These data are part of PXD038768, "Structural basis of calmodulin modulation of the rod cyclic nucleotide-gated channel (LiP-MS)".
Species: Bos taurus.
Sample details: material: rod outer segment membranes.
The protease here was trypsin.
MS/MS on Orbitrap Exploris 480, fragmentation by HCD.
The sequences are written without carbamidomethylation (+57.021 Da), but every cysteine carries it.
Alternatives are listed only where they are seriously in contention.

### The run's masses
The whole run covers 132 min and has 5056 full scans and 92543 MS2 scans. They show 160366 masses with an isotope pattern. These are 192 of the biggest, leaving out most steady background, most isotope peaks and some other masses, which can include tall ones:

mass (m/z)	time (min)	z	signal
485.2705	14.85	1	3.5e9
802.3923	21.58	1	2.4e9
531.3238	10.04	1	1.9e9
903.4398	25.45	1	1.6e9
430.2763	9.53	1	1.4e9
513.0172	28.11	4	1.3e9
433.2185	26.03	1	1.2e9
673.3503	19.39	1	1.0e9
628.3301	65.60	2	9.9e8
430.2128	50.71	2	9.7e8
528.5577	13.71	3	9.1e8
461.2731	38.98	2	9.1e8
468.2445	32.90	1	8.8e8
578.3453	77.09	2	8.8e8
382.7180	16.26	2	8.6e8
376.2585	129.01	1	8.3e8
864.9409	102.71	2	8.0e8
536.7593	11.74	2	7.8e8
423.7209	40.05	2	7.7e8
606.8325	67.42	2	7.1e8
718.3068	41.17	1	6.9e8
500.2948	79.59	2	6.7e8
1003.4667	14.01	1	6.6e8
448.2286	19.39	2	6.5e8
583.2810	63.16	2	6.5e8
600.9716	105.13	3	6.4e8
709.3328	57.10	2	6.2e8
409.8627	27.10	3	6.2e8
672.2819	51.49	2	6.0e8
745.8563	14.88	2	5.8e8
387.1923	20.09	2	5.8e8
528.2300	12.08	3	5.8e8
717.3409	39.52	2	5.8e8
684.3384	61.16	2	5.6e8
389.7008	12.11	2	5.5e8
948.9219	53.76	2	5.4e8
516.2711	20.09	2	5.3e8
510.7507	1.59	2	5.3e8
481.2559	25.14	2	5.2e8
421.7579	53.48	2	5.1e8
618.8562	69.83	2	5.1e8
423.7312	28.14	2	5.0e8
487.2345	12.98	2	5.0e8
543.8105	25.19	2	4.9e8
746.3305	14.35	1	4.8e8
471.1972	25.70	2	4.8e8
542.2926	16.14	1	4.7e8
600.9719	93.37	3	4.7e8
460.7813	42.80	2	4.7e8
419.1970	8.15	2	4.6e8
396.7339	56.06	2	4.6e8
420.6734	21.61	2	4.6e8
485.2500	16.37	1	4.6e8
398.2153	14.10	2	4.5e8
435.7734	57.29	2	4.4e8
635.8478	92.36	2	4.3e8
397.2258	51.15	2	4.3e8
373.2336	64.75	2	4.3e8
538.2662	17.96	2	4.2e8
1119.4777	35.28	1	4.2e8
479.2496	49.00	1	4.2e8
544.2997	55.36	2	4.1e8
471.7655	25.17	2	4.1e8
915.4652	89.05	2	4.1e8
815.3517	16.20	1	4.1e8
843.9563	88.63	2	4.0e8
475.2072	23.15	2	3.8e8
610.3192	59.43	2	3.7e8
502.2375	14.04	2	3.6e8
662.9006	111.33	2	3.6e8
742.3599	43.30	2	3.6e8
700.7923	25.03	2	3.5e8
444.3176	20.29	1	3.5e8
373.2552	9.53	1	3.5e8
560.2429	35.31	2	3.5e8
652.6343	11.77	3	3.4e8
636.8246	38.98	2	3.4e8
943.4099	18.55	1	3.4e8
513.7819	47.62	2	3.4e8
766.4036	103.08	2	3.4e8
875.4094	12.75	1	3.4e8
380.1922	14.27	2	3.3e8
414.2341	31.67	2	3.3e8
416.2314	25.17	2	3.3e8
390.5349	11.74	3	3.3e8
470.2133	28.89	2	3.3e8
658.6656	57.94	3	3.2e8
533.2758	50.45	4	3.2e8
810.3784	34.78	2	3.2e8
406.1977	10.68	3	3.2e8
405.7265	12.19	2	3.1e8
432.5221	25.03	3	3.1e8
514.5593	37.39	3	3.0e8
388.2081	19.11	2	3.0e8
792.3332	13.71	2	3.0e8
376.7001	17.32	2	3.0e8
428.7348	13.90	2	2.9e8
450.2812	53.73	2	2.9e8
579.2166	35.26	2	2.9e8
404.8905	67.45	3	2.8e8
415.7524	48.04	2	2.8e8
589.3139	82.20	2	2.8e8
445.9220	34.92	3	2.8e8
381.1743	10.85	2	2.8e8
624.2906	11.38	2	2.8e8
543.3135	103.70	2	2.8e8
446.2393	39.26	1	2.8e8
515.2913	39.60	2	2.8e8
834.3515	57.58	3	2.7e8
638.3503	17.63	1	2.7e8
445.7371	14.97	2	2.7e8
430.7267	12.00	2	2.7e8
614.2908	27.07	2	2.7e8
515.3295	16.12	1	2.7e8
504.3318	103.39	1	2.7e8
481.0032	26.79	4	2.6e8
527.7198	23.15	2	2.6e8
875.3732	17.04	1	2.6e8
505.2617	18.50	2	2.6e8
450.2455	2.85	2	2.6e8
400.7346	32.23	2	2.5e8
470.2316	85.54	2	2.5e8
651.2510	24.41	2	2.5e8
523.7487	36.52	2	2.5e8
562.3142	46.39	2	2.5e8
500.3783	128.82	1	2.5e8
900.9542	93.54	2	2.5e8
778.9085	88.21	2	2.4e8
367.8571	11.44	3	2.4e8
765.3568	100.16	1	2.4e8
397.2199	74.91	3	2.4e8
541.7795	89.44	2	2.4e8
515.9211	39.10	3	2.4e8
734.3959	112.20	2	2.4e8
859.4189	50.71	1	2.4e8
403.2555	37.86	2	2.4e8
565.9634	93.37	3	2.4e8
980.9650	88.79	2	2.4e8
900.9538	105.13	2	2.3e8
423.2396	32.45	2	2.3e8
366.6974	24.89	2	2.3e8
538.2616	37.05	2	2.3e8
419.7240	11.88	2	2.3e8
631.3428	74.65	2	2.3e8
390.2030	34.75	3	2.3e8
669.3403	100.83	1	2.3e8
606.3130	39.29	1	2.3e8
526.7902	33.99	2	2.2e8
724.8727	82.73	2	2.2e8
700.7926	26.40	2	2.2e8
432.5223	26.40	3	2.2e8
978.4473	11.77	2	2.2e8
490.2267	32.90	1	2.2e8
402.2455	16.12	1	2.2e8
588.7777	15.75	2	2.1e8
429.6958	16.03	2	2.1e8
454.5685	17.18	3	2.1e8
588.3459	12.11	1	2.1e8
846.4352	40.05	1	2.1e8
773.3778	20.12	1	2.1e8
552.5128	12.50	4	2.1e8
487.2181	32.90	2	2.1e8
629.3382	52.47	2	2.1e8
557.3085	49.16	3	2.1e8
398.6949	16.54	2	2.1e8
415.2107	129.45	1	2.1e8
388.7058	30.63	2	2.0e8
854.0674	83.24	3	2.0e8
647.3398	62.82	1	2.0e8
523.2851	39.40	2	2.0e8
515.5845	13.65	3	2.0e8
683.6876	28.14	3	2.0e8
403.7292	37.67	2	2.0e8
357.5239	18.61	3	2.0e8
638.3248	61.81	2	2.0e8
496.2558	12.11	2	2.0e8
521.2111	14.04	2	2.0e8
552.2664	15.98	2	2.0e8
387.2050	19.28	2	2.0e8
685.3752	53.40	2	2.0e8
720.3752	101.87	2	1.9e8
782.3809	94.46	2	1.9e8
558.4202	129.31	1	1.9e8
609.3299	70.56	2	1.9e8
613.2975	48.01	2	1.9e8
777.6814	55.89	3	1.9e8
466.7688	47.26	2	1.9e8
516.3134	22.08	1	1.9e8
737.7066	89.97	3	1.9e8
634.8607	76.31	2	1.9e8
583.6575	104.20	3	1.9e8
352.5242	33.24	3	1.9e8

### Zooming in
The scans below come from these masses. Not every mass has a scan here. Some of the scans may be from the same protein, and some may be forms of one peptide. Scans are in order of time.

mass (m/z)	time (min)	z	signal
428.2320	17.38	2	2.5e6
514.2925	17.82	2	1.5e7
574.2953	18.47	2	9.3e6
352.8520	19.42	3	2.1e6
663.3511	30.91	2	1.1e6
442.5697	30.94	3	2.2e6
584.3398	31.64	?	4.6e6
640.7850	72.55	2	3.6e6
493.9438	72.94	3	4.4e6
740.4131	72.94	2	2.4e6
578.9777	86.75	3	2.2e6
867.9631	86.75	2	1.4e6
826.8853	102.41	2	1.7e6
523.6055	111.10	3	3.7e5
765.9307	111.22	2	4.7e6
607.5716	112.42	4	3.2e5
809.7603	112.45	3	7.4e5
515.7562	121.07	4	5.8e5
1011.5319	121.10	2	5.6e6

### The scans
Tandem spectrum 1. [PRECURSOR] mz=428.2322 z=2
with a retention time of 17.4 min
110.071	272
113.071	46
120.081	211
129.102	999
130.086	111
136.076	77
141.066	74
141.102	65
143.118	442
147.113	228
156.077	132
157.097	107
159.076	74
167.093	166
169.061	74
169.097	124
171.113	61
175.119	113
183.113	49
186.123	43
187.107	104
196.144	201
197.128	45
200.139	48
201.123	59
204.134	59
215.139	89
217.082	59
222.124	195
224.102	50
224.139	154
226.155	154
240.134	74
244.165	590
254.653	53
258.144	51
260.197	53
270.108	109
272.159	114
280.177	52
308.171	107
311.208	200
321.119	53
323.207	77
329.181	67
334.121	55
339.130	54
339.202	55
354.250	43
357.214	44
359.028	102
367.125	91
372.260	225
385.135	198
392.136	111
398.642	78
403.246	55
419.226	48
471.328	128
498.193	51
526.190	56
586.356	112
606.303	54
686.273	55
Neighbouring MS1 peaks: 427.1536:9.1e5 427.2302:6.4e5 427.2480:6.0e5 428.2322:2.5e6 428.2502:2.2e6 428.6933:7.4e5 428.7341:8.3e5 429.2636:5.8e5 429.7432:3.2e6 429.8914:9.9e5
Ions assigned:
147.113: y1
244.165: y2
372.260: y3
471.328: y4
586.356: y5
169.061: b2
270.108: b3
385.135: b4
129.102: y1-H2O
130.086: y1-NH3
226.155: y2-H2O
354.250: y3-H2O
367.125: b4-H2O
141.066: a2
419.226: prec-H2O^2+
Interpretation: (-17.03)-QGTDVKPK
Probability correct: 0.99
Other possibilities: -
Source protein: Microtubule associated protein 1B (MAP1B, A0A3Q1MTY6)

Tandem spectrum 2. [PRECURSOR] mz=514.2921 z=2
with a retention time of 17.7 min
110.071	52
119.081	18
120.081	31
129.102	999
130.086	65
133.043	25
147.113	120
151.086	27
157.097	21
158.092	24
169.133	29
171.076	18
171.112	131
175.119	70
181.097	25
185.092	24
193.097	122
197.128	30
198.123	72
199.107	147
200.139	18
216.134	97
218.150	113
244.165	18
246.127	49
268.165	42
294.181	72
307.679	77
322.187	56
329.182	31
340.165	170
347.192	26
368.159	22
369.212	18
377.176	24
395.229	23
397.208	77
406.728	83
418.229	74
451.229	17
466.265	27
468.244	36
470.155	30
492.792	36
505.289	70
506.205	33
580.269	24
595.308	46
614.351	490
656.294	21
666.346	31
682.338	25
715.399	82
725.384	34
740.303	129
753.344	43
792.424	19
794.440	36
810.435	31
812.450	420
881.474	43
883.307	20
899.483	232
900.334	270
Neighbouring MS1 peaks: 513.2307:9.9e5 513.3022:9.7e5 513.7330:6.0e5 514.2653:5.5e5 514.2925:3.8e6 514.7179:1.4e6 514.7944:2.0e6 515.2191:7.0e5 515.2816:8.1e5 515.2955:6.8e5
Ions assigned:
147.113: y1
218.150: y2
347.192: y3
418.229: y4
614.351: y6
307.679: y6^2+
715.399: y7
812.450: y8
406.728: y8^2+
899.483: y9
216.134: b2
810.435: b8
881.474: b9
129.102: y1-H2O
130.086: y1-NH3
200.139: y2-H2O
329.182: y3-H2O
794.440: y8-H2O
198.123: b2-H2O
199.107: b2-NH3
397.208: b4-NH3
792.424: b8-H2O
505.289: prec-H2O^2+
157.097: int(SP-CO)
169.133: int(PV-CO)
171.112: int(VA)
185.092: int(SP)
197.128: int(PV)
268.165: int(PVA)
369.212: int(TPVA)
395.229: int(PTPV)
466.265: int(PTPVA)
468.244: int(PVAEA)
595.308: int(PTPVAE)
Interpretation: KSPTPVAEAK
Probability correct: 0.99
Other possibilities: -
Source protein: Microtubule associated protein 1B (MAP1B, A0A3Q1MTY6)

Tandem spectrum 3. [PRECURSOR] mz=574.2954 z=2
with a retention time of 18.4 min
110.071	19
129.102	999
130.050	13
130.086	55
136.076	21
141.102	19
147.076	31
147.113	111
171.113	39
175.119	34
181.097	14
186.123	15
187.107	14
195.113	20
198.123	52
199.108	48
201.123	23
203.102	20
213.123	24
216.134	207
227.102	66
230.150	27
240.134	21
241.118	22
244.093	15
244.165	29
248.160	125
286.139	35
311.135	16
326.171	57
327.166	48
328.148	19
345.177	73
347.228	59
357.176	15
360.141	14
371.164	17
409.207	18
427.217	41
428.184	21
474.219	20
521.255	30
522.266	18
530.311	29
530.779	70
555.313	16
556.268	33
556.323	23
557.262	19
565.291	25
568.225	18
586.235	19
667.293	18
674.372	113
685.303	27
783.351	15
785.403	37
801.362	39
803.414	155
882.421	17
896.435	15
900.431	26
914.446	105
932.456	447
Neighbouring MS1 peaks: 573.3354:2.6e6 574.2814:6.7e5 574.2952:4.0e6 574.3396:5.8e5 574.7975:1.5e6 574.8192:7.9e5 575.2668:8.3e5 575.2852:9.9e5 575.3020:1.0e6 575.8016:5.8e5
Ions assigned:
147.113: y1
248.160: y2
347.228: y3
674.372: y6
803.414: y7
932.456: y8
530.779: y9^2+
216.134: b2
345.177: b3
474.219: b4
801.362: b7
900.431: b8
129.102: y1-H2O
130.086: y1-NH3
230.150: y2-H2O
555.313: y5-H2O
785.403: y7-H2O
914.446: y8-H2O
522.266: y9-NH3^2+
198.123: b2-H2O
199.108: b2-NH3
327.166: b3-H2O
328.148: b3-NH3
783.351: b7-H2O
882.421: b8-H2O
565.291: prec-H2O^2+
201.123: int(VT)
227.102: int(PE)
326.171: int(PEV)
360.141: int(EET)
427.217: int(TPEV)
Interpretation: SKEETPEVTK
Probability correct: 0.99
Other possibilities: -
Source protein: Microtubule associated protein 1B (MAP1B, A0A3Q1MTY6)

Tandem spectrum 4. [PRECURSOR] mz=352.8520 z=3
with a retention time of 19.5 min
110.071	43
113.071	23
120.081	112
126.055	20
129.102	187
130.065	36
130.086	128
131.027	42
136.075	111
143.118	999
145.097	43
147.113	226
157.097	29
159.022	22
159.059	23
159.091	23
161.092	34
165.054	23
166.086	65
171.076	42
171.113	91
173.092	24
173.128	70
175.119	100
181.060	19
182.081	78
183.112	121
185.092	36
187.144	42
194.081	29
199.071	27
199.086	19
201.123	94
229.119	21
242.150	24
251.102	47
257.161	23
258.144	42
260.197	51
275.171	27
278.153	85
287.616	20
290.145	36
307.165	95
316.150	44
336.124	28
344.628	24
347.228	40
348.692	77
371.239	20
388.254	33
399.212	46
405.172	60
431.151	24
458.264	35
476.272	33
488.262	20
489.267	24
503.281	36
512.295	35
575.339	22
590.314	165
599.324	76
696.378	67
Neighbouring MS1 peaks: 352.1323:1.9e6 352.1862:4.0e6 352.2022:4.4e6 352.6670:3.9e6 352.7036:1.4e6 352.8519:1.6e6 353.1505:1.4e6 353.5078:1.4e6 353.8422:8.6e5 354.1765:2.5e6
Ions assigned:
175.119: y1
399.212: y3
512.295: y4
599.324: y5
696.378: y6
348.692: y6^2+
173.092: b2
145.097: a2
110.071: imm(H)
Interpretation: ATTSPSLSHR
Probability correct: 0.80
Other possibilities: -
Source protein: Microtubule associated protein 1B (MAP1B, A0A3Q1MTY6), if the peptide is right

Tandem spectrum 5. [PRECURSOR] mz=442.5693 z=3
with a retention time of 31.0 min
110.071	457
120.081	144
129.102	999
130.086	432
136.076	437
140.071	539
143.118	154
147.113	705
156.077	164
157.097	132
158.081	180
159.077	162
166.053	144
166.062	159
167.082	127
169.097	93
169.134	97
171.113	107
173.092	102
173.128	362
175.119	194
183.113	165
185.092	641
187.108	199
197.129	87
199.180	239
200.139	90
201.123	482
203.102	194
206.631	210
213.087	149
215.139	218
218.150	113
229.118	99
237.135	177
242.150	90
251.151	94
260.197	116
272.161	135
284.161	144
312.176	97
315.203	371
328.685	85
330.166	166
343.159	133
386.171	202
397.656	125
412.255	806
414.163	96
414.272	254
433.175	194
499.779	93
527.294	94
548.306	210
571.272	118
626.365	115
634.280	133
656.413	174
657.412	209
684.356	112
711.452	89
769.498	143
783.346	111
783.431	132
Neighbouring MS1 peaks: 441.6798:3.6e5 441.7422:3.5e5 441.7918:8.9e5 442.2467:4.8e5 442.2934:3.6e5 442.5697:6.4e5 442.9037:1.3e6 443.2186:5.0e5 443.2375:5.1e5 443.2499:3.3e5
Ions assigned:
147.113: y1
218.150: y2
315.203: y3
412.255: y4
206.631: y4^2+
783.431: y7
499.779: y9^2+
548.306: y10^2+
129.102: y1-H2O
130.086: y1-NH3
200.139: y2-H2O
201.123: y2-NH3
213.087: b2-H2O
783.346: b7-H2O
203.102: a2
571.272: int(PSKEE)
684.356: int(PSKEEL)
Interpretation: ETPSKEELPPAK
Probability correct: 0.99
Other possibilities: -
Source protein: Microtubule associated protein 1B (MAP1B, A0A3Q1MTY6)

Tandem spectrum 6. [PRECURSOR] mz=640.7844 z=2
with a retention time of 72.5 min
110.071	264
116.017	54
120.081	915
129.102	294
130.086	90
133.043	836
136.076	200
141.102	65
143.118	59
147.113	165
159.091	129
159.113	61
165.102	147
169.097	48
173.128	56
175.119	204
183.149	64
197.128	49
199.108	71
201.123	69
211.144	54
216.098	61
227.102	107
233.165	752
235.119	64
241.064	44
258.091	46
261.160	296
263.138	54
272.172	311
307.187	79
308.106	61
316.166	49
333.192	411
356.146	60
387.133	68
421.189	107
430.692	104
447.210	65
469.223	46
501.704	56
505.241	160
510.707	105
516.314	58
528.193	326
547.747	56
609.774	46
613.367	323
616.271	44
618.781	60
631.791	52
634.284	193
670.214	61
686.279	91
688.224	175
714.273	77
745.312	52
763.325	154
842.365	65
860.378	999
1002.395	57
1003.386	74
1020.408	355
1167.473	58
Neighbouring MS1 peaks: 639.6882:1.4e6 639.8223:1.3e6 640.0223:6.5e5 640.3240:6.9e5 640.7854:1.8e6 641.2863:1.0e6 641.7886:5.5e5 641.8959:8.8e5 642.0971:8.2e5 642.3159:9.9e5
Ions assigned:
147.113: y1
333.192: y2
505.241: y4
634.284: y5
763.325: y6
860.378: y7
430.692: y7^2+
1020.408: y8
510.707: y8^2+
1167.473: y9
261.160: b2
421.189: b3
129.102: y1-H2O
130.086: y1-NH3
316.166: y2-NH3
616.271: y5-H2O
745.312: y6-H2O
842.365: y7-H2O
1002.395: y8-H2O
1003.386: y8-NH3
501.704: y8-H2O^2+
233.165: a2
199.108: int(PE-CO)
227.102: int(PE)
258.091: int(CP)
308.106: int(FC)
356.146: int(PEE)
387.133: int(CPE)
528.193: int(PEEGD)
714.273: int(PEEGDW)
120.081: imm(F)
133.043: imm(C(cam))
159.091: imm(W)
Interpretation: LFCPEEGDWK
Probability correct: 0.99
Other possibilities: -
Source protein: Microtubule associated protein 1B (MAP1B, A0A3Q1MTY6)

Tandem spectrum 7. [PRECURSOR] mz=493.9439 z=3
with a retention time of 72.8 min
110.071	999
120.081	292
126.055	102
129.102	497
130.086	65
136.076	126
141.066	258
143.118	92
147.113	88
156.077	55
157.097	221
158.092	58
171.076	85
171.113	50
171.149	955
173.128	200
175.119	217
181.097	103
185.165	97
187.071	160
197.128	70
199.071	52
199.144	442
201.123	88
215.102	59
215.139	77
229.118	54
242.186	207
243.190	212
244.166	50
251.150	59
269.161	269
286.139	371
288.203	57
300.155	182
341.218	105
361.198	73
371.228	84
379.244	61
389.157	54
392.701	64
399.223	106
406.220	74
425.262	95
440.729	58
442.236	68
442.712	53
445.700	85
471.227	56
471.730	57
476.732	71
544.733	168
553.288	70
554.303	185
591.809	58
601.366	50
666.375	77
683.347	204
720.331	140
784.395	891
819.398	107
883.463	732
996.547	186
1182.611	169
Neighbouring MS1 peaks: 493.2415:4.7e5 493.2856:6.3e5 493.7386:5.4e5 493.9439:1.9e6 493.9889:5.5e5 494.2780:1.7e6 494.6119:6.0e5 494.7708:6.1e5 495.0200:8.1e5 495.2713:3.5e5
Ions assigned:
175.119: y1
288.203: y2
425.262: y3
554.303: y4
683.347: y5
784.395: y6
392.701: y6^2+
883.463: y7
442.236: y7^2+
996.547: y8
1182.611: y10
591.809: y10^2+
199.144: b2
158.092: y1-NH3
171.149: a2
129.102: int(VG-CO)
157.097: int(VG)
173.128: int(VT-CO)
187.071: int(GE)
201.123: int(VT)
251.150: int(HL)
286.139: int(VGE)
300.155: int(GEI)
399.223: int(VGEI)
110.071: imm(H)
Interpretation: VVVGEIVTEEHLR
Probability correct: 0.99
Other possibilities: -
Source protein: Microtubule associated protein 1B (MAP1B, A0A3Q1MTY6)

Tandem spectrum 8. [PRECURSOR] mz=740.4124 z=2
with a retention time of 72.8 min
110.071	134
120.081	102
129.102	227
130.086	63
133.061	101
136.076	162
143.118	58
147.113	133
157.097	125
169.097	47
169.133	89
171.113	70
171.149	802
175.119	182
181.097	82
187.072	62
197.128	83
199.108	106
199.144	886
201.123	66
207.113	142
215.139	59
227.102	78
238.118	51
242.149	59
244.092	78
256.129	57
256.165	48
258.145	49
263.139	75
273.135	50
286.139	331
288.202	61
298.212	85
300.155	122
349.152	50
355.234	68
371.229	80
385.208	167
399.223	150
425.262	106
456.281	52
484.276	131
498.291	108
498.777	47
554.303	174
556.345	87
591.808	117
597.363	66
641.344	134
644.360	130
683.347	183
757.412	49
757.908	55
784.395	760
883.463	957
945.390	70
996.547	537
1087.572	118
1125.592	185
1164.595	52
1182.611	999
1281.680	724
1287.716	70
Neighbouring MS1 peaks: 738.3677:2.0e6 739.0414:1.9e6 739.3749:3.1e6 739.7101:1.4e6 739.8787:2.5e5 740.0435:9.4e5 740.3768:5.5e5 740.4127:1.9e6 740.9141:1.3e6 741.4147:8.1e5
Same neutral mass as scan 7, at another charge and at about the same time. The peaks in common include that scan's y3, y4, y5, y6, y7, y8, y10 and y10^2+.
Ions assigned:
175.119: y1
288.202: y2
425.262: y3
554.303: y4
683.347: y5
784.395: y6
883.463: y7
996.547: y8
498.777: y8^2+
1125.592: y9
1182.611: y10
591.808: y10^2+
1281.680: y11
641.344: y11^2+
199.144: b2
298.212: b3
355.234: b4
484.276: b5
597.363: b6
1164.595: y10-H2O
171.149: a2
456.281: a5
129.102: int(VG-CO)
157.097: int(VG)
187.072: int(GE)
201.123: int(VT)
256.165: int(VVG)
286.139: int(VGE)
300.155: int(GEI)
385.208: int(VVGE)
399.223: int(VGEI)
110.071: imm(H)
Interpretation: VVVGEIVTEEHLR
Probability correct: 0.99
Other possibilities: -
Source protein: Microtubule associated protein 1B (MAP1B, A0A3Q1MTY6)

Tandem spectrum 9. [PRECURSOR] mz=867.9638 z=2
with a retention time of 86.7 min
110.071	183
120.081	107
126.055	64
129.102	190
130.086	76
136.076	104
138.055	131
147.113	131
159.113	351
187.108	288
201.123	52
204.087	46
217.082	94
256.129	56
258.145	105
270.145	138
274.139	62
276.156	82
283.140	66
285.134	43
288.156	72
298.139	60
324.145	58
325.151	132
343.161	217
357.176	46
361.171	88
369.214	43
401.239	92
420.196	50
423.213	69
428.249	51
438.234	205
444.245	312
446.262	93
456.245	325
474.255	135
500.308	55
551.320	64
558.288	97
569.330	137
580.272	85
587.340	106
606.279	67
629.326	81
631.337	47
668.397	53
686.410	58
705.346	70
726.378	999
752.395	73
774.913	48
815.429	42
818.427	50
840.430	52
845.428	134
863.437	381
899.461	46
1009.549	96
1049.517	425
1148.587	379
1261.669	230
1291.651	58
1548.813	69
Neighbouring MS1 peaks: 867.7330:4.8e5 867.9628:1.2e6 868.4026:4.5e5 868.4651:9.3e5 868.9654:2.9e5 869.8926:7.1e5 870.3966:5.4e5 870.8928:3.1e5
Ions assigned:
147.113: y1
276.156: y2
444.245: y4
558.288: y5
629.326: y6
726.378: y7
863.437: y8
1049.517: y9
1148.587: y10
1261.669: y11
631.337: y11^2+
1548.813: y14
774.913: y14^2+
187.108: b2
274.139: b3
361.171: b4
474.255: b5
587.340: b6
686.410: b7
1009.549: b9
129.102: y1-H2O
130.086: y1-NH3
258.145: y2-H2O
845.428: y8-H2O
423.213: y8-H2O^2+
256.129: b3-H2O
343.161: b4-H2O
456.245: b5-H2O
569.330: b6-H2O
668.397: b7-H2O
159.113: a2
446.262: a5
201.123: int(SL)
270.145: int(SSL-H2O)
283.140: int(PAN)
288.156: int(SSL)
298.139: int(PAE)
324.145: int(WH)
401.239: int(SSLI)
420.196: int(HPAN)
580.272: int(PANPAE)
110.071: imm(H)
Interpretation: SVSSLIVWHPANPAEK
Probability correct: 0.99
Other possibilities: -
Source protein: Microtubule associated protein 1B (MAP1B, A0A3Q1MTY6)

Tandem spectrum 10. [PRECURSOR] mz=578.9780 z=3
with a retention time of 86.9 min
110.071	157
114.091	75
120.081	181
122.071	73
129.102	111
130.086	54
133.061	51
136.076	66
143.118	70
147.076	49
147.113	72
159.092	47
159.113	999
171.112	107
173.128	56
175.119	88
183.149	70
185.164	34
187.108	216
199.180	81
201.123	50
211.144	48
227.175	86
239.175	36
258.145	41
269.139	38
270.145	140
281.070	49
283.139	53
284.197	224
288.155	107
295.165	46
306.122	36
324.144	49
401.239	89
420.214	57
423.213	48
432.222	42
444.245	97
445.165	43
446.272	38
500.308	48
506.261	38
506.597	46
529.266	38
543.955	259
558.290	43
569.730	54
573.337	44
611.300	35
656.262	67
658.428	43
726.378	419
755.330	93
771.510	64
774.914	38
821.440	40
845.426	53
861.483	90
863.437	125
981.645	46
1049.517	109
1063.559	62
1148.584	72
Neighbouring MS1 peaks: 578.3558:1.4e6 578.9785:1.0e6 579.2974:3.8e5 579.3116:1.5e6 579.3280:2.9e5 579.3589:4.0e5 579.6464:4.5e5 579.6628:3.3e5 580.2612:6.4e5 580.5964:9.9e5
The same neutral mass as scan 9, in a different charge state and at about the same time. The peaks in common include scan 9's y1, y4, y5, y7, y8, y9, y10 and y14^2+.
Ions assigned:
147.113: y1
444.245: y4
558.290: y5
726.378: y7
863.437: y8
432.222: y8^2+
1049.517: y9
1148.584: y10
774.914: y14^2+
187.108: b2
129.102: y1-H2O
130.086: y1-NH3
258.145: y2-H2O
845.426: y8-H2O
423.213: y8-H2O^2+
159.113: a2
173.128: int(SL-CO)
199.180: int(LI-CO)
201.123: int(SL)
227.175: int(LI)
270.145: int(SSL-H2O)
283.139: int(PAN)
288.155: int(SSL)
324.144: int(WH)
401.239: int(SSLI)
110.071: imm(H)
159.092: imm(W)
Interpretation: SVSSLIVWHPANPAEK
Probability correct: 0.99
Other possibilities: -
Source protein: Microtubule associated protein 1B (MAP1B, A0A3Q1MTY6)

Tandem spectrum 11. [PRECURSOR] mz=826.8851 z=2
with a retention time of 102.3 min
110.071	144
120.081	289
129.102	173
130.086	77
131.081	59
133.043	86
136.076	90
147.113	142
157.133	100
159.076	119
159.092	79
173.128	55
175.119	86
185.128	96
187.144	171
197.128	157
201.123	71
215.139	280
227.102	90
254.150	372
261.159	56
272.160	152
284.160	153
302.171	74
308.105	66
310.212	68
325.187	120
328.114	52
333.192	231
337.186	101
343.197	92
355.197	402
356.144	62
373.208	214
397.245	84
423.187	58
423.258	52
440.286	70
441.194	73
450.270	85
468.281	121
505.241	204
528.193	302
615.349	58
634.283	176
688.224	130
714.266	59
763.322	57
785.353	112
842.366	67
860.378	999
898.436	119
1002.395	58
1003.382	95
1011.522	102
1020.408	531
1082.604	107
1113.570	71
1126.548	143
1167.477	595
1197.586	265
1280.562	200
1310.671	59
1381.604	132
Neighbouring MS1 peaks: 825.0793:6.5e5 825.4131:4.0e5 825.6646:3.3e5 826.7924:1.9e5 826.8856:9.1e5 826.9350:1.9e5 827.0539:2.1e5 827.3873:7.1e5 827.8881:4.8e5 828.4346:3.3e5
Compared with scan 6, the neutral mass is about 372.20 Da heavier. The peaks in common include that scan's y1, y2, y4, y5, y6, y7, y8 and y9.
Ions assigned:
147.113: y1
333.192: y2
505.241: y4
634.283: y5
763.322: y6
860.378: y7
1020.408: y8
1167.477: y9
1280.562: y10
1381.604: y11
159.076: b2
272.160: b3
373.208: b4
129.102: y1-H2O
130.086: y1-NH3
842.366: y7-H2O
1002.395: y8-H2O
1003.382: y8-NH3
254.150: b3-H2O
355.197: b4-H2O
468.281: b5-H2O
615.349: b6-H2O
131.081: a2
173.128: int(SL-CO)
187.144: int(LT-CO)
197.128: int(LT-H2O)
201.123: int(SL)
215.139: int(LT)
227.102: int(PE)
261.159: int(LF)
284.160: int(SLT-H2O)
302.171: int(SLT)
308.105: int(FC)
356.144: int(PEE)
528.193: int(PEEGD)
120.081: imm(F)
133.043: imm(C(cam))
159.092: imm(W)
Interpretation: ASLTLFCPEEGDWK
Probability correct: 0.99
Other possibilities: -
Source protein: Microtubule associated protein 1B (MAP1B, A0A3Q1MTY6)
Further peaks fit a co-eluting peptide: ALSAIADLLTNEHER, charge 2, m/z 826.93; its peaks: y1 175.119, b2 185.128, b4 343.197, y6 785.353, y7 898.436, y8 1011.522, y9 1126.548, y10 1197.586, y11 1310.671

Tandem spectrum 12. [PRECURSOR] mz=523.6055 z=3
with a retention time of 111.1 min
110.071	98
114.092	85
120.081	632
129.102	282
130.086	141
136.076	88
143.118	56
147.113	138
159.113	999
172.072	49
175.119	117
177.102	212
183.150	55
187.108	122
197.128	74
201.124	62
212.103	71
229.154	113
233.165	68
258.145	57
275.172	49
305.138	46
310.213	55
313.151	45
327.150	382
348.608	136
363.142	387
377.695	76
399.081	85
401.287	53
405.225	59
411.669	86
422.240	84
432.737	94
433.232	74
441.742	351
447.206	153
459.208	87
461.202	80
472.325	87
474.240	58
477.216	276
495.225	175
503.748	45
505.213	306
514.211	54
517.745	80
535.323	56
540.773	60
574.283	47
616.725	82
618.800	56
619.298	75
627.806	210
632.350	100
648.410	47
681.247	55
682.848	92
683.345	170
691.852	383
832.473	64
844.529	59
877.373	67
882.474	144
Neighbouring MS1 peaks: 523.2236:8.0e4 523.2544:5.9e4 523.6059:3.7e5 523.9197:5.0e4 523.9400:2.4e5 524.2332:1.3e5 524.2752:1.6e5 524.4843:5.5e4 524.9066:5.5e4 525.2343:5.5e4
Ions assigned:
147.113: y1
275.172: y2
422.240: y3
535.323: y4
648.410: y5
844.529: y7
691.852: y12^2+
187.108: b2
129.102: y1-H2O
130.086: y1-NH3
258.145: y2-NH3
682.848: y12-H2O^2+
683.345: y12-NH3^2+
159.113: a2
310.213: int(PVI)
120.081: imm(F)
Interpretation: SVGNTIDPVILFQK plus a calcium ion in place of two protons (+37.947 Da), site not determined
Probability correct: 0.90
Other possibilities: -
Source protein: Microtubule associated protein 1B (MAP1B, A0A3Q1MTY6)

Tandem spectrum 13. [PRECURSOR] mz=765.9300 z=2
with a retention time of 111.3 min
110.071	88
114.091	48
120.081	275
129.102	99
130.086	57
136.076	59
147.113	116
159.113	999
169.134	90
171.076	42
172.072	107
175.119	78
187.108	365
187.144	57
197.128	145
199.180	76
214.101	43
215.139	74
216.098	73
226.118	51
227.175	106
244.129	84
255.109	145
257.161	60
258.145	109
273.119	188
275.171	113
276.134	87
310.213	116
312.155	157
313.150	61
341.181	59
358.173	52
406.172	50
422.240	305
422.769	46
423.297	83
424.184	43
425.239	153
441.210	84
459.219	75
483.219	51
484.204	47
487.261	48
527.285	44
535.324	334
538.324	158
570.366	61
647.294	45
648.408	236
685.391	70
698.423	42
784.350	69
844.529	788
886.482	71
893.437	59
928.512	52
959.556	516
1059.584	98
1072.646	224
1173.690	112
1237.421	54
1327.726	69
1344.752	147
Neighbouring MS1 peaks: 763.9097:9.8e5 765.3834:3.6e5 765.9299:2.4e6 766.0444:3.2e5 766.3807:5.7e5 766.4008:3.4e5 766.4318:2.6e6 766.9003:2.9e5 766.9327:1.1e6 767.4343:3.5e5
Relative to scan 12, the neutral mass is about 37.95 Da lighter. Recurring here: that scan's b2, y1, y2, y3, y4, y5 and y7.
Ions assigned:
147.113: y1
275.171: y2
422.240: y3
535.324: y4
648.408: y5
844.529: y7
422.769: y7^2+
959.556: y8
1072.646: y9
1173.690: y10
1344.752: y12
187.108: b2
244.129: b3
358.173: b4
459.219: b5
129.102: y1-H2O
130.086: y1-NH3
257.161: y2-H2O
258.145: y2-NH3
1327.726: y12-NH3
226.118: b3-H2O
441.210: b5-H2O
159.113: a2
169.134: int(PV-CO)
172.072: int(GN)
187.144: int(TI-CO)
197.128: int(PV)
199.180: int(IL-CO)
215.139: int(TI)
216.098: int(NT)
227.175: int(IL)
255.109: int(GNT-H2O)
273.119: int(GNT)
276.134: int(FQ)
310.213: int(PVI)
312.155: int(DPV)
423.297: int(PVIL)
425.239: int(IDPV)
570.366: int(PVILF)
698.423: int(PVILFQ)
120.081: imm(F)
Interpretation: SVGNTIDPVILFQK
Probability correct: 0.99
Other possibilities: -
Source protein: Microtubule associated protein 1B (MAP1B, A0A3Q1MTY6)

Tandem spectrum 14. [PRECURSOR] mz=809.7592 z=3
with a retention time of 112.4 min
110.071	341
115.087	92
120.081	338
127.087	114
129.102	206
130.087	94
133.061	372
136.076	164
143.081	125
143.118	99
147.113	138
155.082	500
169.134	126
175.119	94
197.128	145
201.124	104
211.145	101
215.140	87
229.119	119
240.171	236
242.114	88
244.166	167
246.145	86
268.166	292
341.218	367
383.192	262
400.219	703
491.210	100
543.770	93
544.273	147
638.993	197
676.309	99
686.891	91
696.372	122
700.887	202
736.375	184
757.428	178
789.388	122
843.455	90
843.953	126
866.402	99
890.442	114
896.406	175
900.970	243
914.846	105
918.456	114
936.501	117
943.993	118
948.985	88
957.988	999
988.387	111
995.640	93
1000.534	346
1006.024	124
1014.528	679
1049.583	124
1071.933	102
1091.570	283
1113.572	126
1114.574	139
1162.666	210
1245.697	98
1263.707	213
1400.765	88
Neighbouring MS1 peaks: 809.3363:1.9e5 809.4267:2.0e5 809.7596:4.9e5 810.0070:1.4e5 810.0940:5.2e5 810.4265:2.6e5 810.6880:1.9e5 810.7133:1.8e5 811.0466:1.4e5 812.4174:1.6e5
Ions assigned:
133.061: y1
246.145: y2
400.219: y4
736.375: b6
1049.583: b9
1162.666: b10
1263.707: b11
1400.765: b12
700.887: b12^2+
757.428: b13^2+
843.455: b15^2+
900.970: b16^2+
957.988: b17^2+
1014.528: b18^2+
1091.570: b20^2+
229.119: y2-NH3
383.192: y4-NH3
896.406: y9-H2O
1245.697: b11-H2O
948.985: b17-H2O^2+
1006.024: b18-NH3^2+
127.087: int(PG-CO)
155.082: int(PG)
197.128: int(LT-H2O)
201.124: int(SI)
211.145: int(LP)
215.140: int(LT)
268.166: int(LPG)
110.071: imm(H)
843.953: b15^2+ M+1
Interpretation: HLDRVDSILLTHIGDDNLPGIN
Probability correct: 0.99
Other possibilities: -
Source protein: Microtubule associated protein 1B (MAP1B, A0A3Q1MTY6)

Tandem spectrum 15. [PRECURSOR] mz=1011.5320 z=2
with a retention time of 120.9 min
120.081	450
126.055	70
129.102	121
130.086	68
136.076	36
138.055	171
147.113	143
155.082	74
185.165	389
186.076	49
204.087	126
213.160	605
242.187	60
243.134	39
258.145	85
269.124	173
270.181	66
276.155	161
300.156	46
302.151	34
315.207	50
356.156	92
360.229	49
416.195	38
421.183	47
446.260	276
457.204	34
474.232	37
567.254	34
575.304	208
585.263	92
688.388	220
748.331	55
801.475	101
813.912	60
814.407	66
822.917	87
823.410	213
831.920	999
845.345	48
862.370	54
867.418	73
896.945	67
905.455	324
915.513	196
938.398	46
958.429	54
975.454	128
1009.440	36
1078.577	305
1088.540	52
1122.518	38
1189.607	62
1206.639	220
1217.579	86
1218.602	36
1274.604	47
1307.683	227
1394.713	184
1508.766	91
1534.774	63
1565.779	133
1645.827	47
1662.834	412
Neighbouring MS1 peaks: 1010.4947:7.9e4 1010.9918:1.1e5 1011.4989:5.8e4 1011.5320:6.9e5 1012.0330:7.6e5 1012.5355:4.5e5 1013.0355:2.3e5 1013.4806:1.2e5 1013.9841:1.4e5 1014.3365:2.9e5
Ions assigned:
147.113: y1
276.155: y2
446.260: y4
575.304: y5
688.388: y6
801.475: y7
915.513: y8
1078.577: y9
1206.639: y10
1307.683: y11
1394.713: y12
1508.766: y13
1565.779: y14
1662.834: y15
831.920: y15^2+
905.455: y16^2+
213.160: b2
360.229: b3
129.102: y1-H2O
130.086: y1-NH3
258.145: y2-H2O
1189.607: y10-NH3
822.917: y15-H2O^2+
823.410: y15-NH3^2+
896.945: y16-NH3^2+
185.165: a2
155.082: int(PG)
243.134: int(LE)
269.124: int(PGN)
300.156: int(LEG)
302.151: int(FPG)
356.156: int(PGNS)
416.195: int(FPGN)
457.204: int(PGNST)
585.263: int(PGNSTQ)
120.081: imm(F)
136.076: imm(Y)
Interpretation: VLFPGNSTQYNILEGLEK
Probability correct: 0.99
Other possibilities: -
Source protein: Microtubule associated protein 1B (MAP1B, A0A3Q1MTY6)

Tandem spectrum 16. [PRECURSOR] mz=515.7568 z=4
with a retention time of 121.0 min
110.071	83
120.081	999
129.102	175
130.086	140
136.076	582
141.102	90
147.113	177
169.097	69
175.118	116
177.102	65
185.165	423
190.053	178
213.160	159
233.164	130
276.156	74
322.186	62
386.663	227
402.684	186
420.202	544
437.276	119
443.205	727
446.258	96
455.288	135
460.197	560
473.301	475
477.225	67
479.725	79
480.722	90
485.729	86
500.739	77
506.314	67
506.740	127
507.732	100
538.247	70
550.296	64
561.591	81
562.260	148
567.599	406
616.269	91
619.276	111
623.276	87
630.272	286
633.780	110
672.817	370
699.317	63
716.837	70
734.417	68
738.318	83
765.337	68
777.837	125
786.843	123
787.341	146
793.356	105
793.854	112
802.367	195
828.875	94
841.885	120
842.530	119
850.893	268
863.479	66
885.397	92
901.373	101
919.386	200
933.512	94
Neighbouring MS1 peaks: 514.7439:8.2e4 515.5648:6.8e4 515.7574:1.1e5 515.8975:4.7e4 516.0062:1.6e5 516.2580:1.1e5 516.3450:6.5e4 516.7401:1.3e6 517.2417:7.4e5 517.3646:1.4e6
Ions assigned:
147.113: y1
276.156: y2
446.258: y4
716.837: y12^2+
802.367: y14^2+
850.893: y15^2+
213.160: b2
129.102: y1-H2O
130.086: y1-NH3
765.337: y13-NH3^2+
793.356: y14-H2O^2+
793.854: y14-NH3^2+
841.885: y15-H2O^2+
185.165: a2
120.081: imm(F)
136.076: imm(Y)
Interpretation: VLFPGNSTQYNILEGLEK, carrying a calcium ion in place of two protons (+37.947 Da) at an undetermined site
Probability correct: 0.40
Other possibilities: -
Source protein: Microtubule associated protein 1B (MAP1B, A0A3Q1MTY6), if the peptide is right

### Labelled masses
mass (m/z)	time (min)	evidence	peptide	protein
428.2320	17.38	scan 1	(-17.03)-QGTDVKPK	MAP1B
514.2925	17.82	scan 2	KSPTPVAEAK	MAP1B
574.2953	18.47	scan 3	SKEETPEVTK	MAP1B
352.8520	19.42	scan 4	ATTSPSLSHR (uncertain)	MAP1B, if the peptide is right
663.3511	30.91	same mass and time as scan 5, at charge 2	ETPSKEELPPAK	MAP1B
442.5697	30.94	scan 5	ETPSKEELPPAK	MAP1B
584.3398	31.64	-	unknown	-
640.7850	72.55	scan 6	LFCPEEGDWK	MAP1B
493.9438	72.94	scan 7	VVVGEIVTEEHLR	MAP1B
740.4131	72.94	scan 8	VVVGEIVTEEHLR	MAP1B
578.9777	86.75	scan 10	SVSSLIVWHPANPAEK	MAP1B
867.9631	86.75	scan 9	SVSSLIVWHPANPAEK	MAP1B
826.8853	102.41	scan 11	ASLTLFCPEEGDWK	MAP1B
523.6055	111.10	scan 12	SVGNTIDPVILFQK, carrying a calcium ion in place of two protons (+37.947 Da) at an undetermined site	MAP1B
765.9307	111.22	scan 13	SVGNTIDPVILFQK	MAP1B
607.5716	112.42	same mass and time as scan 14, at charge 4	HLDRVDSILLTHIGDDNLPGIN	MAP1B
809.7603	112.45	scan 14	HLDRVDSILLTHIGDDNLPGIN	MAP1B
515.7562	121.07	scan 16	VLFPGNSTQYNILEGLEK with a calcium ion in place of two protons (+37.947 Da) (unlocalised) (only a guess)	MAP1B, if the peptide is right
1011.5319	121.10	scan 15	VLFPGNSTQYNILEGLEK	MAP1B

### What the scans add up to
- Scans 1, 2, 3, 5, 6, 7, 8, 9, 10, 11, 12, 13, 14 and 15: 11 peptides of Microtubule associated protein 1B (MAP1B, A0A3Q1MTY6). These scans cover residues 41-53, 184-197, 300-321, 401-414, 468-483, 487-504, 561-570, 604-615, 622-629 and 741-750 of its 2463 residues. Scans 4 and 16 may belong here too.